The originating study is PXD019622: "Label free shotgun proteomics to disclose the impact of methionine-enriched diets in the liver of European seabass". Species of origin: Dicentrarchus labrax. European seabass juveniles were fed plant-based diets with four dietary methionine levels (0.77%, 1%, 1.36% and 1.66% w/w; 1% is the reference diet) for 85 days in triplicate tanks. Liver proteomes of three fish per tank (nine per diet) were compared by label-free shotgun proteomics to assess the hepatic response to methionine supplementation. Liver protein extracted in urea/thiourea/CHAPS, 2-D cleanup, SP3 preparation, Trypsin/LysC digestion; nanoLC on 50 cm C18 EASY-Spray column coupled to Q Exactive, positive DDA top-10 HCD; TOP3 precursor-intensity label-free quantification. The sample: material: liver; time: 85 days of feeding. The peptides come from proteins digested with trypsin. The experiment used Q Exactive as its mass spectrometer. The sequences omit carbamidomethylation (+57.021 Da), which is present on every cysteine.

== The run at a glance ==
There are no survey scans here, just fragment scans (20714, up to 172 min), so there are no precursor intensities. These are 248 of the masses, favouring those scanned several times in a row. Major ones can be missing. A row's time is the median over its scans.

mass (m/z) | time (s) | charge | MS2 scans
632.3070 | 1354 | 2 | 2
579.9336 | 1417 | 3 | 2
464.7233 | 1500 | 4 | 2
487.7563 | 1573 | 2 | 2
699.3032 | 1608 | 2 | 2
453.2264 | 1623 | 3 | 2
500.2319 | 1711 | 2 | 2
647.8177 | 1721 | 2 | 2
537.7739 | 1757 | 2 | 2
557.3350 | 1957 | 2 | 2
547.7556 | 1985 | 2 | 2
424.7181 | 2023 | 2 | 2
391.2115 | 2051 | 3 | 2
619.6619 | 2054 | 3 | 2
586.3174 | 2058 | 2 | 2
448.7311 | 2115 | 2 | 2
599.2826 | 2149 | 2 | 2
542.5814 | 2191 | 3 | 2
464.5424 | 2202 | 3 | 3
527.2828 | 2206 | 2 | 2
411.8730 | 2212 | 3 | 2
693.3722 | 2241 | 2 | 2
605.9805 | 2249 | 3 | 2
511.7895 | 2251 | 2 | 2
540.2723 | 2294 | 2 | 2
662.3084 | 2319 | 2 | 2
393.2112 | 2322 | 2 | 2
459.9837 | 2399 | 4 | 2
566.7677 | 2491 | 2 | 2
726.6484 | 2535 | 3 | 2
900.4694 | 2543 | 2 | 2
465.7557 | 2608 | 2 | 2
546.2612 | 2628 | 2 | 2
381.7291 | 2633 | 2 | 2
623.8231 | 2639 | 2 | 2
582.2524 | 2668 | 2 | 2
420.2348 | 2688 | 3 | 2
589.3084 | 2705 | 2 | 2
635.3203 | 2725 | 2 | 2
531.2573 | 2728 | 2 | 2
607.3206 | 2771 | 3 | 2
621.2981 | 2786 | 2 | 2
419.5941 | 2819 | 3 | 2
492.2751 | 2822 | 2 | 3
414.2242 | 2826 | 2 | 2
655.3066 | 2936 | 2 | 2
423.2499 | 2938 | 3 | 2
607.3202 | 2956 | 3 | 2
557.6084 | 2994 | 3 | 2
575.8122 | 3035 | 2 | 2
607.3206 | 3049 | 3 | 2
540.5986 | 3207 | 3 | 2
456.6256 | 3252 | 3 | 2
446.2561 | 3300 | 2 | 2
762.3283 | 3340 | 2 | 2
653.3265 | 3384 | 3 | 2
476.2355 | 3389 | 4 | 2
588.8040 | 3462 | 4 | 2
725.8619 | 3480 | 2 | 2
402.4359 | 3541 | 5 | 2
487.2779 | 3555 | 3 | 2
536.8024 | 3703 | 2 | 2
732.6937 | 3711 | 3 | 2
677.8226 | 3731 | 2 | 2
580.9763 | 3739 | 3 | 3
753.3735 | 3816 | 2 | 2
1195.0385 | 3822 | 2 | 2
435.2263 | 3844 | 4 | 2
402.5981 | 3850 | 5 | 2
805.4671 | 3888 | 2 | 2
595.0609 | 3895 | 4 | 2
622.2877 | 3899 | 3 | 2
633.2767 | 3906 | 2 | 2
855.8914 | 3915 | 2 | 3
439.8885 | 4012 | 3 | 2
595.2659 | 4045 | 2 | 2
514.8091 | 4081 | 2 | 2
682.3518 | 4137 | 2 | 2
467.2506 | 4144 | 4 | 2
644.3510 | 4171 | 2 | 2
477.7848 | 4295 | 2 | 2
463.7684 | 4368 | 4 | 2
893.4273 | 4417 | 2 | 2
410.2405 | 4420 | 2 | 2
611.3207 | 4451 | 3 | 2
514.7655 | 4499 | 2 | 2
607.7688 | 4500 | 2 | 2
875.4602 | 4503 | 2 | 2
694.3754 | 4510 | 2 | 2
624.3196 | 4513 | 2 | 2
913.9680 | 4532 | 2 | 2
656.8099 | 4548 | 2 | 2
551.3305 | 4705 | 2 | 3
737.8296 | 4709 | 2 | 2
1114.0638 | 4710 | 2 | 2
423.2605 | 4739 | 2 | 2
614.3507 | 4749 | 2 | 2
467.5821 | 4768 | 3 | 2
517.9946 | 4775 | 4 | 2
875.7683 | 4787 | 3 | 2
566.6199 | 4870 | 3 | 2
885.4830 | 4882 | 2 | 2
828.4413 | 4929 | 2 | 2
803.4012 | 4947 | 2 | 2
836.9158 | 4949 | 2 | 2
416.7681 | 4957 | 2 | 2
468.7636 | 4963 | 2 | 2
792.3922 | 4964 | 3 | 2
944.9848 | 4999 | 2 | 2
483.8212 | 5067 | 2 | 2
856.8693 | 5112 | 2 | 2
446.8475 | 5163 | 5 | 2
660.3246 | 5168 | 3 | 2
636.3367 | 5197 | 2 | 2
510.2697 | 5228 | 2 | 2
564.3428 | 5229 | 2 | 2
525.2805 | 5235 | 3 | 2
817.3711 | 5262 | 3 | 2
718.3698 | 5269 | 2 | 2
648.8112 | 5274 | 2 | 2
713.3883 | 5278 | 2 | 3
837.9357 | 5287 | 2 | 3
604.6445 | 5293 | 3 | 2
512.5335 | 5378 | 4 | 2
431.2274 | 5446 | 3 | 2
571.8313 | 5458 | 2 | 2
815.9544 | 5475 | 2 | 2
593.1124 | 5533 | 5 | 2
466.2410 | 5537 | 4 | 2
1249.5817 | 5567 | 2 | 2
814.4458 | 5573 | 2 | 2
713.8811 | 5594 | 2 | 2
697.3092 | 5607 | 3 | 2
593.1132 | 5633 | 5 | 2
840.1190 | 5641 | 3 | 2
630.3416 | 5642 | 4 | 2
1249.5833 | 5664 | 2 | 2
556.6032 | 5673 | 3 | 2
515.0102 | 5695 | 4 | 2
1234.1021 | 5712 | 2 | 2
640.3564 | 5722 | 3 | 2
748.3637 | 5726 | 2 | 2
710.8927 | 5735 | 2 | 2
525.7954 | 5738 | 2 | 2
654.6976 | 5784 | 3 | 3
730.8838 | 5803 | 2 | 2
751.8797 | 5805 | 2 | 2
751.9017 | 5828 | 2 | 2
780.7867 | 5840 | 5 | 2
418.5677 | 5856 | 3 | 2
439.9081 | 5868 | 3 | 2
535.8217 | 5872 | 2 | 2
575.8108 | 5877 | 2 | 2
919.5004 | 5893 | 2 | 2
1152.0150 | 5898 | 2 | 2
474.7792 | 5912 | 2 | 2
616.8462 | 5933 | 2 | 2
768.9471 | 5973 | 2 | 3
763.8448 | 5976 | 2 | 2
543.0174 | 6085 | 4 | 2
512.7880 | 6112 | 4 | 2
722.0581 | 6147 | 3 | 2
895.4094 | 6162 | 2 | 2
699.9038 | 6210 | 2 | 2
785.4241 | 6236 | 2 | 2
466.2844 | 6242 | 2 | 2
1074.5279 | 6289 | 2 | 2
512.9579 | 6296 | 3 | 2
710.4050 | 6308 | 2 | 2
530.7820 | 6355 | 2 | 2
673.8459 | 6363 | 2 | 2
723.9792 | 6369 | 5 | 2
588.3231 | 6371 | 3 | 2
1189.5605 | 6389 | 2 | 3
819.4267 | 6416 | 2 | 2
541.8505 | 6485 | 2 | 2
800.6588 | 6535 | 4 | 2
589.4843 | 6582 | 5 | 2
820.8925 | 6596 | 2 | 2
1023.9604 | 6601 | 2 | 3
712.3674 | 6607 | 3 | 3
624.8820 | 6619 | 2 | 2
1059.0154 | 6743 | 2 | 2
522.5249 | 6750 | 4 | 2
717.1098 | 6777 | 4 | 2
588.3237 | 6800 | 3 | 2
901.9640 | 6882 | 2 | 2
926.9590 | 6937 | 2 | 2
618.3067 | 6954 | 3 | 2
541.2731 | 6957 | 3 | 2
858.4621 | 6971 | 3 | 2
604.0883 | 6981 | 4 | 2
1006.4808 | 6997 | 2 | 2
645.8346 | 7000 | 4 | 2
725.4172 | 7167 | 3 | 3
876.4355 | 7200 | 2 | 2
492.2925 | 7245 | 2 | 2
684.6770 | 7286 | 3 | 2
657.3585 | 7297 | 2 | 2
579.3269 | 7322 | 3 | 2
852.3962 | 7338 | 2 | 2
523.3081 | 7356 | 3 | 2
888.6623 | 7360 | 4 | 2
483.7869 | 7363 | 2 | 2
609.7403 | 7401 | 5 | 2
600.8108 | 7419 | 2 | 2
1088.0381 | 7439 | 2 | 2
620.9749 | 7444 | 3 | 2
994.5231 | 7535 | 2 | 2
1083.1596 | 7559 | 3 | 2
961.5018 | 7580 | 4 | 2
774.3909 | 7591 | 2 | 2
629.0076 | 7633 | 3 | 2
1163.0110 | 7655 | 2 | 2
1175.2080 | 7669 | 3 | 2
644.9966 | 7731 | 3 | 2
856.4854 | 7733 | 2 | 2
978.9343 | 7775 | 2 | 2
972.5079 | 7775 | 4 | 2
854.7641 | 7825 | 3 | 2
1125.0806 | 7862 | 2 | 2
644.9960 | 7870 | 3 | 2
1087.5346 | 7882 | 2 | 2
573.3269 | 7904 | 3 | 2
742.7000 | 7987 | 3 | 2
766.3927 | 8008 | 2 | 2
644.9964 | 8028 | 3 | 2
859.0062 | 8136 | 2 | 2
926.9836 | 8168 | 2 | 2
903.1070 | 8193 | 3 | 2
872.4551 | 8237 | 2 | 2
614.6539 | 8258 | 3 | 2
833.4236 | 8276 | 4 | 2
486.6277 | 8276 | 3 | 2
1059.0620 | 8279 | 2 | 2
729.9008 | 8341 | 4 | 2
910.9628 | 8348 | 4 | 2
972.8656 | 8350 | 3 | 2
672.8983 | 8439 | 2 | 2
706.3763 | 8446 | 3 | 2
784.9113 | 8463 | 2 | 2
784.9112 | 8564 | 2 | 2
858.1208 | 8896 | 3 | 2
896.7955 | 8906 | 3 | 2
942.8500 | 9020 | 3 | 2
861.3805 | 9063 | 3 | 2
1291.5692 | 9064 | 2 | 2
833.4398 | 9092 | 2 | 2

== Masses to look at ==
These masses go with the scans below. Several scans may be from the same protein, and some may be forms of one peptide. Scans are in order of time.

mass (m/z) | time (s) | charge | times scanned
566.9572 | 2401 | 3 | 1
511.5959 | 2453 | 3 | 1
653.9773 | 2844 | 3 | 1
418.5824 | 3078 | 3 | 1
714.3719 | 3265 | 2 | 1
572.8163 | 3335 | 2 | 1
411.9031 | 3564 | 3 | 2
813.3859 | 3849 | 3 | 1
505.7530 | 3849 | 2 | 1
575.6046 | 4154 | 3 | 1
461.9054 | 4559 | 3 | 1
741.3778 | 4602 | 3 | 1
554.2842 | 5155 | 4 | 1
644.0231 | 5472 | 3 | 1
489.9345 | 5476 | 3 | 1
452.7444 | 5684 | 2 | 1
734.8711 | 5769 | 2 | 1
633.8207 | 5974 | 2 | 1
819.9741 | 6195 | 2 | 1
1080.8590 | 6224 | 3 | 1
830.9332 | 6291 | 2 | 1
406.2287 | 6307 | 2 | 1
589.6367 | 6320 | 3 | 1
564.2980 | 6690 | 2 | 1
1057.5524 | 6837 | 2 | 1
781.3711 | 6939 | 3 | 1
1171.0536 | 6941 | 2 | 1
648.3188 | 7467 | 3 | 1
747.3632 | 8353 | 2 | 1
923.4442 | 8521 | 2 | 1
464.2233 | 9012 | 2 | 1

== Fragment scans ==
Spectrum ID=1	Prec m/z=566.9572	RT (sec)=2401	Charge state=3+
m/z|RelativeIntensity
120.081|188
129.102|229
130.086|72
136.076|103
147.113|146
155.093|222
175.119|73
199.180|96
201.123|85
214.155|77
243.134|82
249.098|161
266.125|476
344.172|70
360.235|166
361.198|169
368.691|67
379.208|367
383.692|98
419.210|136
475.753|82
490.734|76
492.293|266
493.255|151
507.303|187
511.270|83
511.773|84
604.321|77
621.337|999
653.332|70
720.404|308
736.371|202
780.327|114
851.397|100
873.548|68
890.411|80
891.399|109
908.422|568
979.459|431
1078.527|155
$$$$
Peptide: HQIIEVAGDDNFGRK
Assignment confidence: firm
Peak annotations: 621.337 (b5+), 908.422 (y8+), 266.125 (b2+), 979.459 (y9+), 379.208 (b3+), 720.404 (b6+), 492.293 (b4+), 129.102 (y1-H2O+), 736.371 (y6+), 120.081 (imm F), 507.303 (y4+), 361.198 (b3-H2O+), 360.235 (y3+), 249.098 (b2-NH3+), 147.113 (y1+), 891.399 (y8-NH3+), 851.397 (y7+), 243.134 (internal IE), 890.411 (y8-H2O+), 130.086 (y1-NH3+), 368.691 (y6++)

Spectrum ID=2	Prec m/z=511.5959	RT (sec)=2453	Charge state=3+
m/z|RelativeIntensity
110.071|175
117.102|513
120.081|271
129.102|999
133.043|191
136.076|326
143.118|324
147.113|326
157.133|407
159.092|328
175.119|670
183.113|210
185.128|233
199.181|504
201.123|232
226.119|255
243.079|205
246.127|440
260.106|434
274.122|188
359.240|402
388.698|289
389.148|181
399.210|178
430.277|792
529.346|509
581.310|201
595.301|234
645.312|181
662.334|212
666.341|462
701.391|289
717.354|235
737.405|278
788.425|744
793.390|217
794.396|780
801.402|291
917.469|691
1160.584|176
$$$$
Peptide: VCIDKESGDVAAIR
Assignment confidence: firm
Peak annotations: 430.277 (y4+), 788.425 (y8+), 917.469 (y9+), 175.119 (y1+), 529.346 (y5+), 260.106 (b2+), 359.240 (y3+), 701.391 (y7+), 717.354 (y13++), 133.043 (imm C(cam)), 389.148 (internal CID), 1160.584 (y11+)

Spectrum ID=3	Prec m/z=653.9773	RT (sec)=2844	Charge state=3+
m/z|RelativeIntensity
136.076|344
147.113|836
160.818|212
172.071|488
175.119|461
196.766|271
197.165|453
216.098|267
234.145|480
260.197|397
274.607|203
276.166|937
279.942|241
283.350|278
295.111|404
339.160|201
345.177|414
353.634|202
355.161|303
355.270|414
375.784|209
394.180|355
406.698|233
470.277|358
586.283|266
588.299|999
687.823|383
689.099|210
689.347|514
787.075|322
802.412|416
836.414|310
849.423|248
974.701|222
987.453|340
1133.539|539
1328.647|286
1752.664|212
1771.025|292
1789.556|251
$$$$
Peptide: KGEVGDWTNHFTPEQSK
Assignment confidence: good
Peak annotations: 588.299 (y5+), 147.113 (y1+), 689.347 (y6+), 234.145 (y2+), 345.177 (y6++), 687.823 (y11++), 987.453 (b9+), 836.414 (y7+), 355.161 (internal PEQ), 586.283 (b6+)

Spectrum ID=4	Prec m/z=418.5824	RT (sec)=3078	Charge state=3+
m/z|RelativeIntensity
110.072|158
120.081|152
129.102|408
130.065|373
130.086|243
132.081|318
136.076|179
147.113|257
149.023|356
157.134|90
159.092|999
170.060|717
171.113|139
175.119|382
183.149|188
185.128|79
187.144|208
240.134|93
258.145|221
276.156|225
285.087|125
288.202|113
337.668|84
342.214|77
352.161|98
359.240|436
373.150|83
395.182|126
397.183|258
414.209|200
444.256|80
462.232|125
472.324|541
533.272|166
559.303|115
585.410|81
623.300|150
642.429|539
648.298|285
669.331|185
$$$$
Peptide: KGNNPTGLLALR
Assignment confidence: firm
Peak annotations: 472.324 (y4+), 642.429 (y6+), 359.240 (y3+), 175.119 (y1+), 397.183 (b4-NH3+), 414.209 (b4+), 669.331 (b7+), 288.202 (y2+), 585.410 (y5+), 342.214 (y3-NH3+)

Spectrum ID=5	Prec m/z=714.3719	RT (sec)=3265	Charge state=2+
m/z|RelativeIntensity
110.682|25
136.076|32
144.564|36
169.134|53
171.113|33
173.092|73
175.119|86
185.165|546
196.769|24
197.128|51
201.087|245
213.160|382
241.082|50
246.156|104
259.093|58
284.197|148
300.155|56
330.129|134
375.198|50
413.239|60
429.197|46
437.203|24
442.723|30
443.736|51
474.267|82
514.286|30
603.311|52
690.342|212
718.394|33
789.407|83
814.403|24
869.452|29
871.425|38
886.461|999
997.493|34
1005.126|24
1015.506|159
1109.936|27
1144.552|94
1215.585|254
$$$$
Peptide: LVAEEPVSEVEAR
Assignment confidence: firm
Peak annotations: 886.461 (y8+), 185.165 (a2+), 213.160 (b2+), 1215.585 (y11+), 201.087 (internal AE), 690.342 (y6+), 1015.506 (y9+), 284.197 (b3+), 330.129 (internal AEE), 246.156 (y2+), 1144.552 (y10+), 175.119 (y1+), 789.407 (y7+), 474.267 (y4+), 173.092 (internal AE-CO), 413.239 (b4+), 259.093 (internal EE), 300.155 (internal VAE), 169.134 (internal PV-CO), 603.311 (y5+), 443.736 (y8++), 197.128 (internal PV), 375.198 (y3+), 241.082 (internal EE-H2O), 429.197 (internal VAEE), 997.493 (y9-H2O+), 171.113 (internal VA)

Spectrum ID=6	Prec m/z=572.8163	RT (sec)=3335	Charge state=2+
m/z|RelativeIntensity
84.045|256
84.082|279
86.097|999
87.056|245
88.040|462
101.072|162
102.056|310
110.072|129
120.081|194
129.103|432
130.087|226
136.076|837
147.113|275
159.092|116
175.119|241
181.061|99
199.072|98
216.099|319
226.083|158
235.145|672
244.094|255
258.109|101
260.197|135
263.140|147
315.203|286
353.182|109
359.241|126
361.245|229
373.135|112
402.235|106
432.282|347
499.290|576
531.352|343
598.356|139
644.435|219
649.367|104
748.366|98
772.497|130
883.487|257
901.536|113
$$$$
Peptide: NEEQIVATLK
Assignment confidence: firm
Peak annotations: 86.097 (imm L/I), 129.103 (y1-H2O+), 432.282 (y4+), 531.352 (y5+), 216.099 (a2+), 102.056 (imm E), 84.082 (imm K-NH3), 147.113 (y1+), 84.045 (imm E-H2O), 244.094 (b2+), 87.056 (a1+), 361.245 (y3+), 130.087 (y1-NH3+), 644.435 (y6+), 101.072 (imm Q), 226.083 (b2-H2O+), 260.197 (y2+), 772.497 (y7+), 901.536 (y8+), 373.135 (b3+)
Apparently also in the isolation window: VYGDIVPSPAK (2+, m/z 573.31): 263.140 (b2+), 315.203 (y3+), 402.235 (y4+), 499.290 (y5+), 598.356 (y6+), 883.487 (y9+)

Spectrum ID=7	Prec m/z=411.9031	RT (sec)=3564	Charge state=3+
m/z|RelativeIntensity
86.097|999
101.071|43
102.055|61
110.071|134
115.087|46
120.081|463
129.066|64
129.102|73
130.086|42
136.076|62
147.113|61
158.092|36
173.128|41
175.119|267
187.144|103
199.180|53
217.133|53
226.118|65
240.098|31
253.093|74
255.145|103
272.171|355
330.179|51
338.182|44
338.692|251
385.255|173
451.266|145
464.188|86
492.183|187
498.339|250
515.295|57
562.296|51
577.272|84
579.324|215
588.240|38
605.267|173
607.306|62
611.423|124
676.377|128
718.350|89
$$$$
Peptide: EQDHILIIPR
Assignment confidence: firm
Peak annotations: 86.097 (imm L/I), 272.171 (y2+), 175.119 (y1+), 498.339 (y4+), 492.183 (b4-H2O+), 605.267 (b5-H2O+), 385.255 (y3+), 110.071 (imm H), 611.423 (y5+), 255.145 (y2-NH3+), 718.350 (b6-H2O+), 253.093 (internal DH), 102.055 (a1+), 101.071 (imm Q), 158.092 (y1-NH3+), 240.098 (b2-H2O+)

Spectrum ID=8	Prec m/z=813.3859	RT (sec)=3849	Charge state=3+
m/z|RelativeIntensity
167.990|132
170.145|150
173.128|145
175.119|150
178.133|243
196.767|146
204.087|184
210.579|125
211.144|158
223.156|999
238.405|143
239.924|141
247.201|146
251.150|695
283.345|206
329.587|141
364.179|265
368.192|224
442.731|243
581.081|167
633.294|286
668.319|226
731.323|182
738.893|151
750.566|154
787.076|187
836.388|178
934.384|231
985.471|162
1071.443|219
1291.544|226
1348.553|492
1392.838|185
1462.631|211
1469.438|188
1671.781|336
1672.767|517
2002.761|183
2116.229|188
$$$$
Peptide: HIMSAAGVPIIGGYHGEDQSNER
Assignment confidence: firm
Peak annotations: 223.156 (a2+), 251.150 (b2+), 1348.553 (y12+), 1671.781 (y15+), 633.294 (y5+), 364.179 (b3-H2O+), 934.384 (y8+), 668.319 (b7+), 1071.443 (y9+), 731.323 (y13++), 836.388 (y15++), 985.471 (y19++), 211.144 (internal PI), 175.119 (y1+)

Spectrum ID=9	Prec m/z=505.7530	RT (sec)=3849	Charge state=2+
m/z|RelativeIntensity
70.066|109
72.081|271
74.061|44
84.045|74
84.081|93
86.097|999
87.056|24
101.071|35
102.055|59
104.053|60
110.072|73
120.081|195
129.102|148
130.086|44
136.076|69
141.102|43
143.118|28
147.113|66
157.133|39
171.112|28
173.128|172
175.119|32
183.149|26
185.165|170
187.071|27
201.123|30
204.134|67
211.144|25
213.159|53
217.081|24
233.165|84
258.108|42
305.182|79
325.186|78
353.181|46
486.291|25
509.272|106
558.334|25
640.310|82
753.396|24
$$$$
Peptide: EGALMGFTGK
Assignment confidence: firm
Peak annotations: 86.097 (imm L/I), 120.081 (imm F), 129.102 (y1-H2O+), 509.272 (y5+), 84.081 (imm K-NH3), 640.310 (y6+), 305.182 (y3+), 84.045 (imm E-H2O), 204.134 (y2+), 147.113 (y1+), 104.053 (imm M), 102.055 (a1+), 353.181 (b4-H2O+), 130.086 (y1-NH3+), 74.061 (imm T), 258.108 (b3+), 187.071 (b2+), 753.396 (y7+)

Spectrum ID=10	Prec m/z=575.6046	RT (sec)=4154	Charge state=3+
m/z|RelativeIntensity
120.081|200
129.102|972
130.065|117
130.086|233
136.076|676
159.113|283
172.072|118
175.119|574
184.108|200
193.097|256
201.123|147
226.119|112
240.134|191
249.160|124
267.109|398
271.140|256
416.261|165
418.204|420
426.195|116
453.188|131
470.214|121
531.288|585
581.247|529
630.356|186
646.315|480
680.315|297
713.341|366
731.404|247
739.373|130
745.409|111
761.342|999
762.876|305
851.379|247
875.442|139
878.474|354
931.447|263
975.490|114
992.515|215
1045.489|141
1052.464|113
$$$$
Peptide: HEWQVNGLDDIQDR
Assignment confidence: firm
Peak annotations: 761.342 (y6+), 531.288 (y4+), 175.119 (y1+), 581.247 (b4+), 646.315 (y5+), 418.204 (y3+), 267.109 (b2+), 680.315 (b5+), 931.447 (y8+), 271.140 (internal VNG), 851.379 (b7+), 1045.489 (y9+), 453.188 (b3+), 172.072 (internal NG), 426.195 (b7++)

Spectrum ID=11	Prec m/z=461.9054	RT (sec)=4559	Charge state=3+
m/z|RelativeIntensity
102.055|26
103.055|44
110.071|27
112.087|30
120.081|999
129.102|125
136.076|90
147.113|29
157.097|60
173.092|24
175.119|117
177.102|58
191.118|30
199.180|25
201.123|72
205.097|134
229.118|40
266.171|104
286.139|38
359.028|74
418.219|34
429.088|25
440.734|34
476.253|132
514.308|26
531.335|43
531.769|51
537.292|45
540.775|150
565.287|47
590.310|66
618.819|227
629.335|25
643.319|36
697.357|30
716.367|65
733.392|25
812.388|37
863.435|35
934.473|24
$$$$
Peptide: FGVEAFSDSLRR
Assignment confidence: firm
Peak annotations: 120.081 (imm F), 618.819 (y11++), 540.775 (y9++), 205.097 (b2+), 476.253 (y8++), 129.102 (internal GV-CO), 175.119 (y1+), 266.171 (y4++), 201.123 (internal SL), 590.310 (y10++), 716.367 (y6-NH3+), 157.097 (internal GV), 177.102 (a2+), 531.769 (y9-H2O++), 531.335 (y4+), 229.118 (internal VE), 286.139 (internal GVE), 863.435 (y7-NH3+), 440.734 (y7++), 112.087 (imm R-NH3), 102.055 (imm E), 514.308 (y4-NH3+), 629.335 (y5-NH3+), 733.392 (y6+), 934.473 (y8-NH3+)

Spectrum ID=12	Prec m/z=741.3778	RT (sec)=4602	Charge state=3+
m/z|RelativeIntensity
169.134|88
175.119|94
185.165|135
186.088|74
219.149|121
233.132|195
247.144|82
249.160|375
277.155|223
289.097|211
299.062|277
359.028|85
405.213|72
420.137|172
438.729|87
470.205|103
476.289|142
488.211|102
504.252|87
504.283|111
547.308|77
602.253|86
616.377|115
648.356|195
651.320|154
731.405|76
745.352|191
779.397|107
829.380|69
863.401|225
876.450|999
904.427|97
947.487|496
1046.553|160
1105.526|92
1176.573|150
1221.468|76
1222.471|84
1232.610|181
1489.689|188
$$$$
Peptide: YLAGVSGSGAQGGAVAPMTGTIEK
Assignment confidence: good
Peak annotations: 876.450 (y8+), 947.487 (y9+), 249.160 (a2+), 277.155 (b2+), 648.356 (y6+), 1046.553 (y10+), 1176.573 (b14+), 476.289 (a5+), 504.283 (b5+), 779.397 (y7+), 1105.526 (b13+), 438.729 (y8++), 547.308 (y5+), 186.088 (internal QG), 405.213 (b4+)

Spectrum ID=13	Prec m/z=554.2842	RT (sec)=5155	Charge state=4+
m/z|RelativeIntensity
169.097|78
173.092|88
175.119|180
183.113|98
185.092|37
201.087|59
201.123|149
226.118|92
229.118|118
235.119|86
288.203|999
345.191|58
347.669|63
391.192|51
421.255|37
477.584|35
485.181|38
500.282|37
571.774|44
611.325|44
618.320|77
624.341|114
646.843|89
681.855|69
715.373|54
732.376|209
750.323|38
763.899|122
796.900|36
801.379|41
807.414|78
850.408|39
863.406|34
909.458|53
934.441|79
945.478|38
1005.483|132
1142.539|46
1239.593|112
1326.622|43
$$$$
Peptide: IDPAGFSPHAAIYSMRPDIR
Assignment confidence: firm
Peak annotations: 288.203 (y2+), 175.119 (y1+), 201.123 (a2+), 763.899 (y13++), 229.118 (b2+), 226.118 (internal PAG), 646.843 (y11++), 235.119 (internal PH), 169.097 (internal PA), 807.414 (y14++), 715.373 (y12++), 909.458 (y16++), 611.325 (y10++), 185.092 (internal SP), 500.282 (y4+)

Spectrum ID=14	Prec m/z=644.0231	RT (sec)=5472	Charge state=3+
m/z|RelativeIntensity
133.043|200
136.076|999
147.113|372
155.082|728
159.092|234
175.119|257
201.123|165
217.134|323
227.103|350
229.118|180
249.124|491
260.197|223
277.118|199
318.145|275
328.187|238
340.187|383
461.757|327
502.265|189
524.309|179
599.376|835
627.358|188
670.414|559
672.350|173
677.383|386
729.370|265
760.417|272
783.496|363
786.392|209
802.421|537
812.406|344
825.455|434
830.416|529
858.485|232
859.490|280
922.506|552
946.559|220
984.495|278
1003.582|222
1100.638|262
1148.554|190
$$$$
Peptide: LRELCGTPGYLAPEILK
Assignment confidence: firm
Peak annotations: 136.076 (imm Y), 599.376 (y5+), 155.082 (internal PG), 670.414 (y6+), 802.421 (a7+), 830.416 (b7+), 340.187 (internal PEI), 147.113 (y1+), 783.496 (y7+), 227.103 (internal PE), 812.406 (b7-H2O+), 984.495 (b9+), 318.145 (internal PGY), 729.370 (b6+), 1100.638 (y10+), 260.197 (y2+), 1003.582 (y9+), 946.559 (y8+), 133.043 (imm C(cam)), 502.265 (internal PGYLA), 672.350 (b5+)

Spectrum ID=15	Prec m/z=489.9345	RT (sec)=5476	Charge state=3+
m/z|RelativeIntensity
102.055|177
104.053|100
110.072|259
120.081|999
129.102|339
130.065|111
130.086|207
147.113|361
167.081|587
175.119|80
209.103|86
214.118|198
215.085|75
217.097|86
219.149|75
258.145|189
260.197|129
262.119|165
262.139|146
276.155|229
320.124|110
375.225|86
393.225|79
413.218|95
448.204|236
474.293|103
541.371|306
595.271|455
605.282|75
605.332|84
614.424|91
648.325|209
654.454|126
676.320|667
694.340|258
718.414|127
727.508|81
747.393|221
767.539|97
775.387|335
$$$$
Peptide: EMEDVHLAAVILK
Assignment confidence: good
Peak annotations: 147.113 (y1+), 129.102 (y1-H2O+), 110.072 (imm H), 130.086 (y1-NH3+), 102.055 (a1+), 260.197 (y2+), 104.053 (imm M), 614.424 (y6+), 727.508 (y7+)
Apparently also in the isolation window: FRDWAVVFGDEK (3+, m/z 490.25): 276.155 (y2+), 448.204 (y4+), 595.271 (y5+), 605.282 (b4+), 676.320 (b5+), 694.340 (y6+), 775.387 (b6+)

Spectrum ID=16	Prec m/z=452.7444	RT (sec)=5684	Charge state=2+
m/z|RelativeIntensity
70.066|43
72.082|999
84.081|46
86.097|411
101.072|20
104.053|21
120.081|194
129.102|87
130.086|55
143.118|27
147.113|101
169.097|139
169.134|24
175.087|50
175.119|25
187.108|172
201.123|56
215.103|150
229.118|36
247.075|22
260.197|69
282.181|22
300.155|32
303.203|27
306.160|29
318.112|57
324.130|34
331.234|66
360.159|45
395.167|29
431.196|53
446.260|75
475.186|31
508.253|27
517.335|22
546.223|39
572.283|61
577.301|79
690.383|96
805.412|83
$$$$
Peptide: VDLMDALK
Assignment confidence: firm
Peak annotations: 72.082 (imm V), 86.097 (imm L/I), 187.108 (a2+), 215.103 (b2+), 147.113 (y1+), 690.383 (y6+), 129.102 (y1-H2O+), 805.412 (y7+), 577.301 (y5+), 446.260 (y4+), 260.197 (y2+), 331.234 (y3+), 318.112 (internal MDA), 201.123 (internal DL-CO), 130.086 (y1-NH3+), 431.196 (internal LMDA), 84.081 (imm K-NH3), 360.159 (internal DLM), 229.118 (internal DL), 300.155 (internal DAL), 475.186 (internal DLMD), 247.075 (internal MD), 104.053 (imm M)

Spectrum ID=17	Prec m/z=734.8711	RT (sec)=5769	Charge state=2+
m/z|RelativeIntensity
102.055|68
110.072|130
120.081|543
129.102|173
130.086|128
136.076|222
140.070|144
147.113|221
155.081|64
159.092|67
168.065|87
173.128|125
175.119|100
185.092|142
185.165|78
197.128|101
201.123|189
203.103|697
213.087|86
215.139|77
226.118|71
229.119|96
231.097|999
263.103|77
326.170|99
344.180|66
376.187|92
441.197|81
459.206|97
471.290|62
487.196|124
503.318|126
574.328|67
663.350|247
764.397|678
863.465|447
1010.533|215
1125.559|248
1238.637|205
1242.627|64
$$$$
Peptide: TELQERRM(+15.99)AYR
Assignment confidence: tentative
Peak annotations: 231.097 (b2+), 203.103 (a2+), 1125.559 (y8+), 136.076 (imm Y), 1238.637 (y9+), 175.119 (y1+), 326.170 (b3-H2O+), 213.087 (b2-H2O+), 102.055 (imm E), 344.180 (b3+)

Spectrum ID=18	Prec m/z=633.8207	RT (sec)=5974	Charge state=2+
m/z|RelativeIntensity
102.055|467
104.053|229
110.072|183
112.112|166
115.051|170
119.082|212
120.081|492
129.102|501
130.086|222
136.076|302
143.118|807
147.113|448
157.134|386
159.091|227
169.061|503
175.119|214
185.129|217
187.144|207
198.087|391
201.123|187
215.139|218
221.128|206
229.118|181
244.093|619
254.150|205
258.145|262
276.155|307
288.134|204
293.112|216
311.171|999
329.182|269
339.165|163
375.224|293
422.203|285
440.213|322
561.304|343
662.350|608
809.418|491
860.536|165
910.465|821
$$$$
Peptide: EGGITFTWVEK
Assignment confidence: firm
Peak annotations: 910.465 (y7+), 244.093 (b3+), 662.350 (y5+), 169.061 (b2-H2O+), 129.102 (y1-H2O+), 120.081 (imm F), 809.418 (y6+), 102.055 (a1+), 147.113 (y1+), 561.304 (y4+), 440.213 (b5-H2O+), 276.155 (y2+), 375.224 (y3+), 329.182 (internal GGIT), 258.145 (y2-H2O+), 159.091 (imm W), 130.086 (y1-NH3+), 215.139 (internal IT), 187.144 (internal IT-CO), 288.134 (internal TW), 201.123 (internal VE-CO), 229.118 (internal VE), 115.051 (internal GG), 339.165 (b4-H2O+)

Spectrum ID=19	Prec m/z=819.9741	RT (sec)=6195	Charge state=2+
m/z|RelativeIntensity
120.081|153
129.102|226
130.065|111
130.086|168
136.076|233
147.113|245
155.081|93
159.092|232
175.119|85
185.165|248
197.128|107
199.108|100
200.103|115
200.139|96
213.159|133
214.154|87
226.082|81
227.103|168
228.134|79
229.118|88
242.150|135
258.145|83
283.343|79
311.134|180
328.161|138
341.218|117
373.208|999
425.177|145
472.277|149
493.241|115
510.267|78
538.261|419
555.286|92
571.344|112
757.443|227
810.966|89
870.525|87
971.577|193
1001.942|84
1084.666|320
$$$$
Peptide: QAQNIITLSVVVPEK
Assignment confidence: firm
Peak annotations: 373.208 (y3+), 538.261 (b5-NH3+), 1084.666 (y10+), 147.113 (y1+), 757.443 (y7+), 129.102 (y1-H2O+), 971.577 (y9+), 311.134 (b3-NH3+), 227.103 (internal PE), 130.086 (y1-NH3+), 472.277 (y4+), 425.177 (b4-NH3+), 328.161 (b3+), 341.218 (internal NII), 200.103 (b2+), 571.344 (y5+), 197.128 (internal VP), 199.108 (internal PE-CO), 200.139 (internal NI-CO), 555.286 (b5+), 810.966 (precursor-H2O++), 870.525 (y8+), 258.145 (y2-H2O+), 228.134 (internal NI)

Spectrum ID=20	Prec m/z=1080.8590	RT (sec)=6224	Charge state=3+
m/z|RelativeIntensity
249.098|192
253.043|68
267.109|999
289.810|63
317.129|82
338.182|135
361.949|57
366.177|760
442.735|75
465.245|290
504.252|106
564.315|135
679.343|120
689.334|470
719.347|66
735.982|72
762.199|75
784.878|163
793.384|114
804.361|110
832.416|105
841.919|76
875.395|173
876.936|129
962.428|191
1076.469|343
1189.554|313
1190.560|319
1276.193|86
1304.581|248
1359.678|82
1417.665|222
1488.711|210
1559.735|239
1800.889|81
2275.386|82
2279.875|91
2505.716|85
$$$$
Peptide: (+42.01)-SHVVVDNPHGLDQQLAALDLNSADGQGGGTGR
Assignment confidence: firm
Peak annotations: 267.109 (b2+), 366.177 (b3+), 689.334 (y8+), 1076.469 (y12+), 1190.560 (y13+ isotope), 1189.554 (y13+), 465.245 (b4+), 1304.581 (y14+), 1559.735 (y17+), 1417.665 (y15+), 1488.711 (y16+), 249.098 (b2-H2O+), 962.428 (y11+), 875.395 (y10+), 784.878 (b14++), 564.315 (b5+), 338.182 (a3+), 876.936 (b16++), 679.343 (b6+), 793.384 (b7+), 804.361 (y9+), 504.252 (y6+), 832.416 (b15-H2O++), 1800.889 (y19+)

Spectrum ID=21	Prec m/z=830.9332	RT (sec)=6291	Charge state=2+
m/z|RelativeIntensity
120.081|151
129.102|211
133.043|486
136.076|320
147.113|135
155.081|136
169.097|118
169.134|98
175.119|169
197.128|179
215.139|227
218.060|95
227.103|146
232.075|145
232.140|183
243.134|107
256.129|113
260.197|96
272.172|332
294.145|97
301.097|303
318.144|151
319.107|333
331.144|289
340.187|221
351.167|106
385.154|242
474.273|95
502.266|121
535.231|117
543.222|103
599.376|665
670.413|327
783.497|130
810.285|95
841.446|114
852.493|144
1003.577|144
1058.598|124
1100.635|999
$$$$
Relative to scan 14, this peptide measures about 269.20 Da lighter. Shared peaks include that scan's y1+, y2+, y5+, y6+, y7+, y9+ and y10+.
Peptide: ELCGTPGYLAPEILK
Assignment confidence: firm
Peak annotations: 1100.635 (y10+), 599.376 (y5+), 133.043 (imm C(cam)), 319.107 (internal CGT), 670.413 (y6+), 136.076 (imm Y), 301.097 (internal CGT-H2O), 331.144 (internal LCG), 385.154 (b3-H2O+), 215.139 (a2+), 340.187 (internal PEI), 129.102 (y1-H2O+), 318.144 (internal PGY), 227.103 (internal PE), 1003.577 (y9+), 155.081 (internal PG), 147.113 (y1+), 783.497 (y7+), 502.266 (internal PGYLA), 169.097 (internal AP), 256.129 (internal GTP), 243.134 (b2+), 543.222 (b5-H2O+), 260.197 (y2+), 218.060 (internal CG)

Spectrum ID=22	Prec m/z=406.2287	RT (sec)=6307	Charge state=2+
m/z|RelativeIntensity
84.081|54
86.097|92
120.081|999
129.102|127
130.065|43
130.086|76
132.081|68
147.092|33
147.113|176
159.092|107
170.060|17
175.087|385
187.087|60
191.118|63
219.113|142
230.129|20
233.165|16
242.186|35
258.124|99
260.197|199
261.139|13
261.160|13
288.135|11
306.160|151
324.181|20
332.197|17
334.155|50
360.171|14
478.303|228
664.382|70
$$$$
Peptide: AHPVM(+15.99)LK
Assignment confidence: good
Peak annotations: 260.197 (y2+), 147.113 (y1+), 306.160 (b3+), 129.102 (y1-H2O+), 86.097 (imm L/I), 130.086 (y1-NH3+), 84.081 (imm K-NH3), 242.186 (y2-H2O+)

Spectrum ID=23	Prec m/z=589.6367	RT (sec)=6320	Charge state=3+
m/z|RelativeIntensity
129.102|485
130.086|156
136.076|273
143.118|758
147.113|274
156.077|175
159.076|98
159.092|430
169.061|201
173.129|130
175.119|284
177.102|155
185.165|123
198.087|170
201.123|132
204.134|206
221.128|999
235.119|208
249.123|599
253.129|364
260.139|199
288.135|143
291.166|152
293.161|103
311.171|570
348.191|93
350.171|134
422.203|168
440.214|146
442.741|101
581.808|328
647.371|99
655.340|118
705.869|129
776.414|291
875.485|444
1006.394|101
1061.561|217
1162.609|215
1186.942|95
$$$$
Against scan 18, the neutral mass is about 500.26 Da heavier. Recurring here: scan 18's y1+. Shifted by that mass: that scan's y2+ to 776.414 (y7+ here), y3+ to 875.485 (y8+ here), y4+ to 1061.561 (y9+ here), y5+ to 1162.609 (y10+ here).
Peptide: EGGITFTWVEKDISGK
Assignment confidence: firm
Peak annotations: 129.102 (y1-H2O+), 875.485 (y8+), 159.092 (imm W), 581.808 (y10++), 776.414 (y7+), 147.113 (y1+), 1061.561 (y9+), 1162.609 (y10+), 204.134 (y2+), 169.061 (b2-H2O+), 260.139 (y5++), 130.086 (y1-NH3+), 291.166 (y3+), 440.214 (b5-H2O+), 350.171 (internal TFT), 705.869 (y12++), 655.340 (y11++), 647.371 (y6+), 159.076 (a2+)

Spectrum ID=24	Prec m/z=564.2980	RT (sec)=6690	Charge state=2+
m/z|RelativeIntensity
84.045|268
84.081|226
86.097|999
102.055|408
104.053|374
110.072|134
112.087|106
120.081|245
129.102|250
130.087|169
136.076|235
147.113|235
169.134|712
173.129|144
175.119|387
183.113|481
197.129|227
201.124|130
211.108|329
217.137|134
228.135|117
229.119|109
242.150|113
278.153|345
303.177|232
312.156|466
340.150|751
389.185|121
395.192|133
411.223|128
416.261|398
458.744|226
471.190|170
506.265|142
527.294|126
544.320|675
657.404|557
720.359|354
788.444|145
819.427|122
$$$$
Peptide: (-17.03)-QVEMLQLQR
Assignment confidence: firm
Peak annotations: 86.097 (imm L/I), 340.150 (b3+), 544.320 (y4+), 657.404 (y5+), 183.113 (a2+), 312.156 (a3+), 102.055 (imm E), 416.261 (y3+), 175.119 (y1+), 104.053 (imm M), 211.108 (b2+), 84.045 (a1+), 303.177 (y2+), 471.190 (b4+), 788.444 (y6+), 201.124 (internal VE-CO), 527.294 (y4-NH3+), 242.150 (internal LQ), 229.119 (internal VE), 112.087 (imm R-NH3)

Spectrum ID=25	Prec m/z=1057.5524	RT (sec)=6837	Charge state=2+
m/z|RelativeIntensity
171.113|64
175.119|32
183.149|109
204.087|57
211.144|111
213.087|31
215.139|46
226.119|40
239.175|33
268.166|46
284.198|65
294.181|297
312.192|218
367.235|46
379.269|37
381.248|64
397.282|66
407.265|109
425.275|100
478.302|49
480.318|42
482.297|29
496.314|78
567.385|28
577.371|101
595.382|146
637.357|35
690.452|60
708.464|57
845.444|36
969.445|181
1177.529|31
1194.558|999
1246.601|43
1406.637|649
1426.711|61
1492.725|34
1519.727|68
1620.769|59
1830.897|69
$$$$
Peptide: AVLPLTLPDPQPSTSCVYR
Assignment confidence: firm
Peak annotations: 1194.558 (y10+), 1406.637 (y12+), 294.181 (internal PLT-H2O), 312.192 (internal PLT), 969.445 (y8+), 595.382 (b6+), 211.144 (internal LP), 183.149 (internal LP-CO), 577.371 (b6-H2O+), 425.275 (internal LPLT), 1830.897 (y16+), 1519.727 (y13+), 284.198 (b3+), 381.248 (b4+), 171.113 (b2+), 690.452 (b7-H2O+), 1620.769 (y14+), 708.464 (b7+), 215.139 (internal LT), 226.119 (internal PQ), 637.357 (internal PLTLPD), 175.119 (y1+), 213.087 (internal PD), 1177.529 (y10-NH3+), 567.385 (a6+)

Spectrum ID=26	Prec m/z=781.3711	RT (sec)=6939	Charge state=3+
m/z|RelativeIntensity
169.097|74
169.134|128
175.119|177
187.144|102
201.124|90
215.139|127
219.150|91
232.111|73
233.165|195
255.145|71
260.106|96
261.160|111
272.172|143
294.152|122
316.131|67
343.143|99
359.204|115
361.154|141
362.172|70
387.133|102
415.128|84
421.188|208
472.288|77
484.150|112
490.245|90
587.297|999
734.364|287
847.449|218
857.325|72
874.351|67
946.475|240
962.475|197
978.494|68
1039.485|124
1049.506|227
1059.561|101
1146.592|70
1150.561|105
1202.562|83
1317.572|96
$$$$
Peptide: FICVTPTNSGNTSDLFPMSPR picked at isotope +1
Assignment confidence: firm
Peak annotations: 587.297 (y5+), 734.364 (y6+), 1049.506 (y9+), 847.449 (y7+), 421.188 (b3+), 962.475 (y8+), 233.165 (a2+), 175.119 (y1+), 272.172 (y2+), 361.154 (internal CVT), 294.152 (y5++), 359.204 (y3+), 261.160 (b2+), 1150.561 (y10+), 343.143 (internal CVT-H2O), 260.106 (internal CV), 490.245 (y4+), 201.124 (internal VT), 232.111 (internal CV-CO), 255.145 (y2-NH3+), 316.131 (internal PMS)

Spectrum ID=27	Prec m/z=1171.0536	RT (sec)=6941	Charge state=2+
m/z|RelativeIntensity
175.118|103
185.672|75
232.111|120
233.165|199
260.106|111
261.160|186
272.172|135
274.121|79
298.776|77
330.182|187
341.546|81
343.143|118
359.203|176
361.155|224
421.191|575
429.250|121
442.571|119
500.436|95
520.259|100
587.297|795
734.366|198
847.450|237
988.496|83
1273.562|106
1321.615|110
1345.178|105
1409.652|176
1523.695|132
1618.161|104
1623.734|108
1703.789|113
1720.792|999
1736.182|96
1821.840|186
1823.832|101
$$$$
Peptide: FICVTPTNSGNTSDLFPMSPR
Assignment confidence: firm
Peak annotations: 1720.792 (y16+), 587.297 (y5+), 421.191 (b3+), 847.450 (y7+), 361.155 (internal CVT), 233.165 (a2+), 734.366 (y6+), 1821.840 (y17+), 261.160 (b2+), 359.203 (y3+), 272.172 (y2+), 232.111 (internal CV-CO), 343.143 (internal CVT-H2O), 260.106 (internal CV), 1321.615 (y12+), 1623.734 (y15+), 175.118 (y1+), 520.259 (b4+), 274.121 (internal IC)

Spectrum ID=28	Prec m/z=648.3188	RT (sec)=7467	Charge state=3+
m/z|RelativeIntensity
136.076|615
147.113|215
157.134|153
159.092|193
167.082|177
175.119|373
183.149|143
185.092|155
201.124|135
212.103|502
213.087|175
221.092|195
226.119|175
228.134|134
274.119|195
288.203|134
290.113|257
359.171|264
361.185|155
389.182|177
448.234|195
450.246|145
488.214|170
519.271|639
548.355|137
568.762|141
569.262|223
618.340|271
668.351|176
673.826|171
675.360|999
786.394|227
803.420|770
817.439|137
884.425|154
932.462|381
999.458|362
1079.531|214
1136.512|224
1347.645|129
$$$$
Peptide: YGSVVFPNFEQGVACLR
Assignment confidence: firm
Peak annotations: 675.360 (y6+), 803.420 (y7+), 519.271 (y4+), 136.076 (imm Y), 212.103 (internal PN), 932.462 (y8+), 175.119 (y1+), 618.340 (y5+), 359.171 (internal FPN), 290.113 (b3-H2O+), 786.394 (y7-NH3+), 1079.531 (y9+), 221.092 (b2+), 274.119 (internal CL), 448.234 (y3+), 389.182 (b4-H2O+), 488.214 (internal PNFE), 288.203 (y2+), 228.134 (internal GVA)

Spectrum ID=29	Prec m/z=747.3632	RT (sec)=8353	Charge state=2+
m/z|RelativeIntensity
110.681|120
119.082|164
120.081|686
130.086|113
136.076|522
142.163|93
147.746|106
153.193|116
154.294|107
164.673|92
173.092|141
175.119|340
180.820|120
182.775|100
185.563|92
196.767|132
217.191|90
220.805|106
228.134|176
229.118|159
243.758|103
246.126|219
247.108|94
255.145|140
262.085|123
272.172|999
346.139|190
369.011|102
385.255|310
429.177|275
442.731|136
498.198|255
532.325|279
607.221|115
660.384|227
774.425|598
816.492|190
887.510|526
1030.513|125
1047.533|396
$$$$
Peptide: (-17.03)-QYATCLNQFLPR
Assignment confidence: firm
Peak annotations: 272.172 (y2+), 120.081 (imm F), 774.425 (y6+), 887.510 (y7+), 136.076 (imm Y), 1047.533 (y8+), 175.119 (y1+), 385.255 (y3+), 532.325 (y4+), 429.177 (b4-H2O+), 660.384 (y5+), 346.139 (b3+), 228.134 (internal LN), 173.092 (internal AT), 255.145 (y2-NH3+), 1030.513 (y8-NH3+), 262.085 (internal TC), 607.221 (b5+), 247.108 (a2+)

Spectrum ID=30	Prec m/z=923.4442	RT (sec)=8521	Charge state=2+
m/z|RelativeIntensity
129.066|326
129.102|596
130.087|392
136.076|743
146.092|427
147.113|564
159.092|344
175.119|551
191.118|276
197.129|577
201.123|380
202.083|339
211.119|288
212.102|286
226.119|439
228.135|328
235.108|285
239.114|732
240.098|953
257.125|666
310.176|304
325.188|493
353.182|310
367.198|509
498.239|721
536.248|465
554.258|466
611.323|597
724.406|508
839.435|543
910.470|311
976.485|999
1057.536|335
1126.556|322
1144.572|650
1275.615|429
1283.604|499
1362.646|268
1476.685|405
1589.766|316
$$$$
Peptide: QQLNSMSFADIIMGYK
Assignment confidence: firm
Peak annotations: 240.098 (b2-NH3+), 136.076 (imm Y), 239.114 (b2-H2O+), 498.239 (y4+), 257.125 (b2+), 1144.572 (y10+), 611.323 (y5+), 129.102 (y1-H2O+), 147.113 (y1+), 839.435 (y7+), 367.198 (y3+), 724.406 (y6+), 554.258 (b5-NH3+), 1275.615 (y11+), 1476.685 (y13+), 130.087 (y1-NH3+), 202.083 (internal NS), 1057.536 (y9+), 228.135 (internal LN), 1126.556 (y10-H2O+), 1589.766 (y14+), 910.470 (y8+), 353.182 (b3-NH3+), 310.176 (y2+), 235.108 (internal SF), 1362.646 (y12+)

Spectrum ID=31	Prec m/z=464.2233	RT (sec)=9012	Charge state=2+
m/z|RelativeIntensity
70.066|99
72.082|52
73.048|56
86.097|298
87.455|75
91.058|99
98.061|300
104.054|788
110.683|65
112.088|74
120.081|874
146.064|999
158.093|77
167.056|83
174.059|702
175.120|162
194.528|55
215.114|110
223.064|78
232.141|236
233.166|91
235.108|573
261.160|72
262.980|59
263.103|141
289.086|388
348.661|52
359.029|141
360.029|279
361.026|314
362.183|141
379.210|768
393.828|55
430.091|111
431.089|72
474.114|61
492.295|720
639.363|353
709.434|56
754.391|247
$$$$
Peptide: (+42.01)-MDFLFGR
Assignment confidence: firm
Peak annotations: 146.064 (a1+), 120.081 (imm F), 104.054 (imm M), 379.210 (y3+), 492.295 (y4+), 174.059 (b1+), 235.108 (internal DF-CO), 289.086 (b2+), 639.363 (y5+), 86.097 (imm L/I), 754.391 (y6+), 232.141 (y2+), 175.120 (y1+), 263.103 (internal DF), 362.183 (y3-NH3+), 215.114 (y2-NH3+), 233.166 (internal FL-CO), 158.093 (y1-NH3+), 112.088 (imm R-NH3), 261.160 (internal FL)

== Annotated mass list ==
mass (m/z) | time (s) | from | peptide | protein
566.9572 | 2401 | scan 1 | HQIIEVAGDDNFGRK | arhgap1
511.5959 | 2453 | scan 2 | VCIDKESGDVAAIR | stat3
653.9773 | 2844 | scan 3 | KGEVGDWTNHFTPEQSK | SULT1C1
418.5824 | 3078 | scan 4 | KGNNPTGLLALR | Adducin 3 (A0A8P4GEP0)
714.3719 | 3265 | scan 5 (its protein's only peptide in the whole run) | LVAEEPVSEVEAR | ndufs6 (rests on one peptide)
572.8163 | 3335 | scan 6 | NEEQIVATLK | prpf19
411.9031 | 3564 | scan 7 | EQDHILIIPR | Adducin 3 (A0A8P4GEP0)
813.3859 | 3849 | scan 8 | HIMSAAGVPIIGGYHGEDQSNER | mccc1
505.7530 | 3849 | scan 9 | EGALMGFTGK | clybl
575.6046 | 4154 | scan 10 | HEWQVNGLDDIQDR | cfl2
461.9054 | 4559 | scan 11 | FGVEAFSDSLRR | rdh1
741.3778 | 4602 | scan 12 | YLAGVSGSGAQGGAVAPMTGTIEK | mccc1
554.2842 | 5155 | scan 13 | IDPAGFSPHAAIYSMRPDIR | Adducin 3 (A0A8P4GEP0)
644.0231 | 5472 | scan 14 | LRELCGTPGYLAPEILK | PHKG2
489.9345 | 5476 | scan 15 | EMEDVHLAAVILK | arhgap1
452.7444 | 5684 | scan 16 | VDLMDALK | capzb
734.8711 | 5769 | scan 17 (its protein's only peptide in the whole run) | TELQERRM(+15.99)AYR (only a guess) | Arachidonate 12-lipoxygenase (A0A8C4EML6), if the peptide is right (rests on one peptide)
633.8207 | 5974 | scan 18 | EGGITFTWVEK | stat3
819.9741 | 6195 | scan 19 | QAQNIITLSVVVPEK | clybl
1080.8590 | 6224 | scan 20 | (+42.01)-SHVVVDNPHGLDQQLAALDLNSADGQGGGTGR | ddx3xa
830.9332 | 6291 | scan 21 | ELCGTPGYLAPEILK | PHKG2
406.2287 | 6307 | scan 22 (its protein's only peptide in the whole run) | AHPVM(+15.99)LK | gtf2h4 (rests on one peptide)
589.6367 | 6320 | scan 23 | EGGITFTWVEKDISGK | stat3
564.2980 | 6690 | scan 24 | (-17.03)-QVEMLQLQR | C-type lectin domain-containing protein (A0A8C4EP26)
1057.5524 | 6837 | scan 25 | AVLPLTLPDPQPSTSCVYR | ggcx
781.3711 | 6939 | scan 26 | FICVTPTNSGNTSDLFPMSPR picked at isotope +1 | stat3
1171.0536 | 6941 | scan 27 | FICVTPTNSGNTSDLFPMSPR | stat3
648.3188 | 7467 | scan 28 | YGSVVFPNFEQGVACLR | agps
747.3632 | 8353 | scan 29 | (-17.03)-QYATCLNQFLPR | ggcx
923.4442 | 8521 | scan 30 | QQLNSMSFADIIMGYK | stat3
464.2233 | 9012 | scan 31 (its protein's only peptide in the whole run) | (+42.01)-MDFLFGR | CHMP2A (rests on one peptide)

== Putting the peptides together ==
- Scans 1 and 15: 2 peptides of Rho GTPase-activating protein 1 (arhgap1, A0A8P4KTJ4). These scans cover residues 68-82 and 305-317 of its 430 residues.
- Scans 2, 18, 23, 26, 27 and 30: 5 peptides of Signal transducer and activator of transcription (stat3, A0A8C4HUY8). These scans cover residues 367-380, 617-632, 644-659 and 714-734 of its 764 residues.
- Scans 4, 7 and 13: 3 peptides of Adducin 3 (A0A8P4GEP0). These scans cover residues 81-92, 168-177 and 208-227 of its 682 residues.
- Scans 8 and 12: 2 peptides of Methylcrotonoyl-CoA carboxylase subunit alpha, mitochondrial (mccc1, A0A8C4HRE8). These scans cover residues 157-179 and 625-648 of its 717 residues.
- Scans 9 and 19: 2 peptides of Citramalyl-CoA lyase, mitochondrial (clybl, A0A8C4GLM9). These scans cover residues 263-272 and 329-343 of its 343 residues.
- Scans 14 and 21: 2 peptides of phosphorylase kinase (PHKG2, E6ZGV3). These scans cover residues 184-200 of its 390 residues.
- Scans 25 and 29: 2 peptides of Vitamin K-dependent gamma-carboxylase (ggcx, A0A8C4GZB5). These scans cover residues 333-351 and 462-473 of its 763 residues.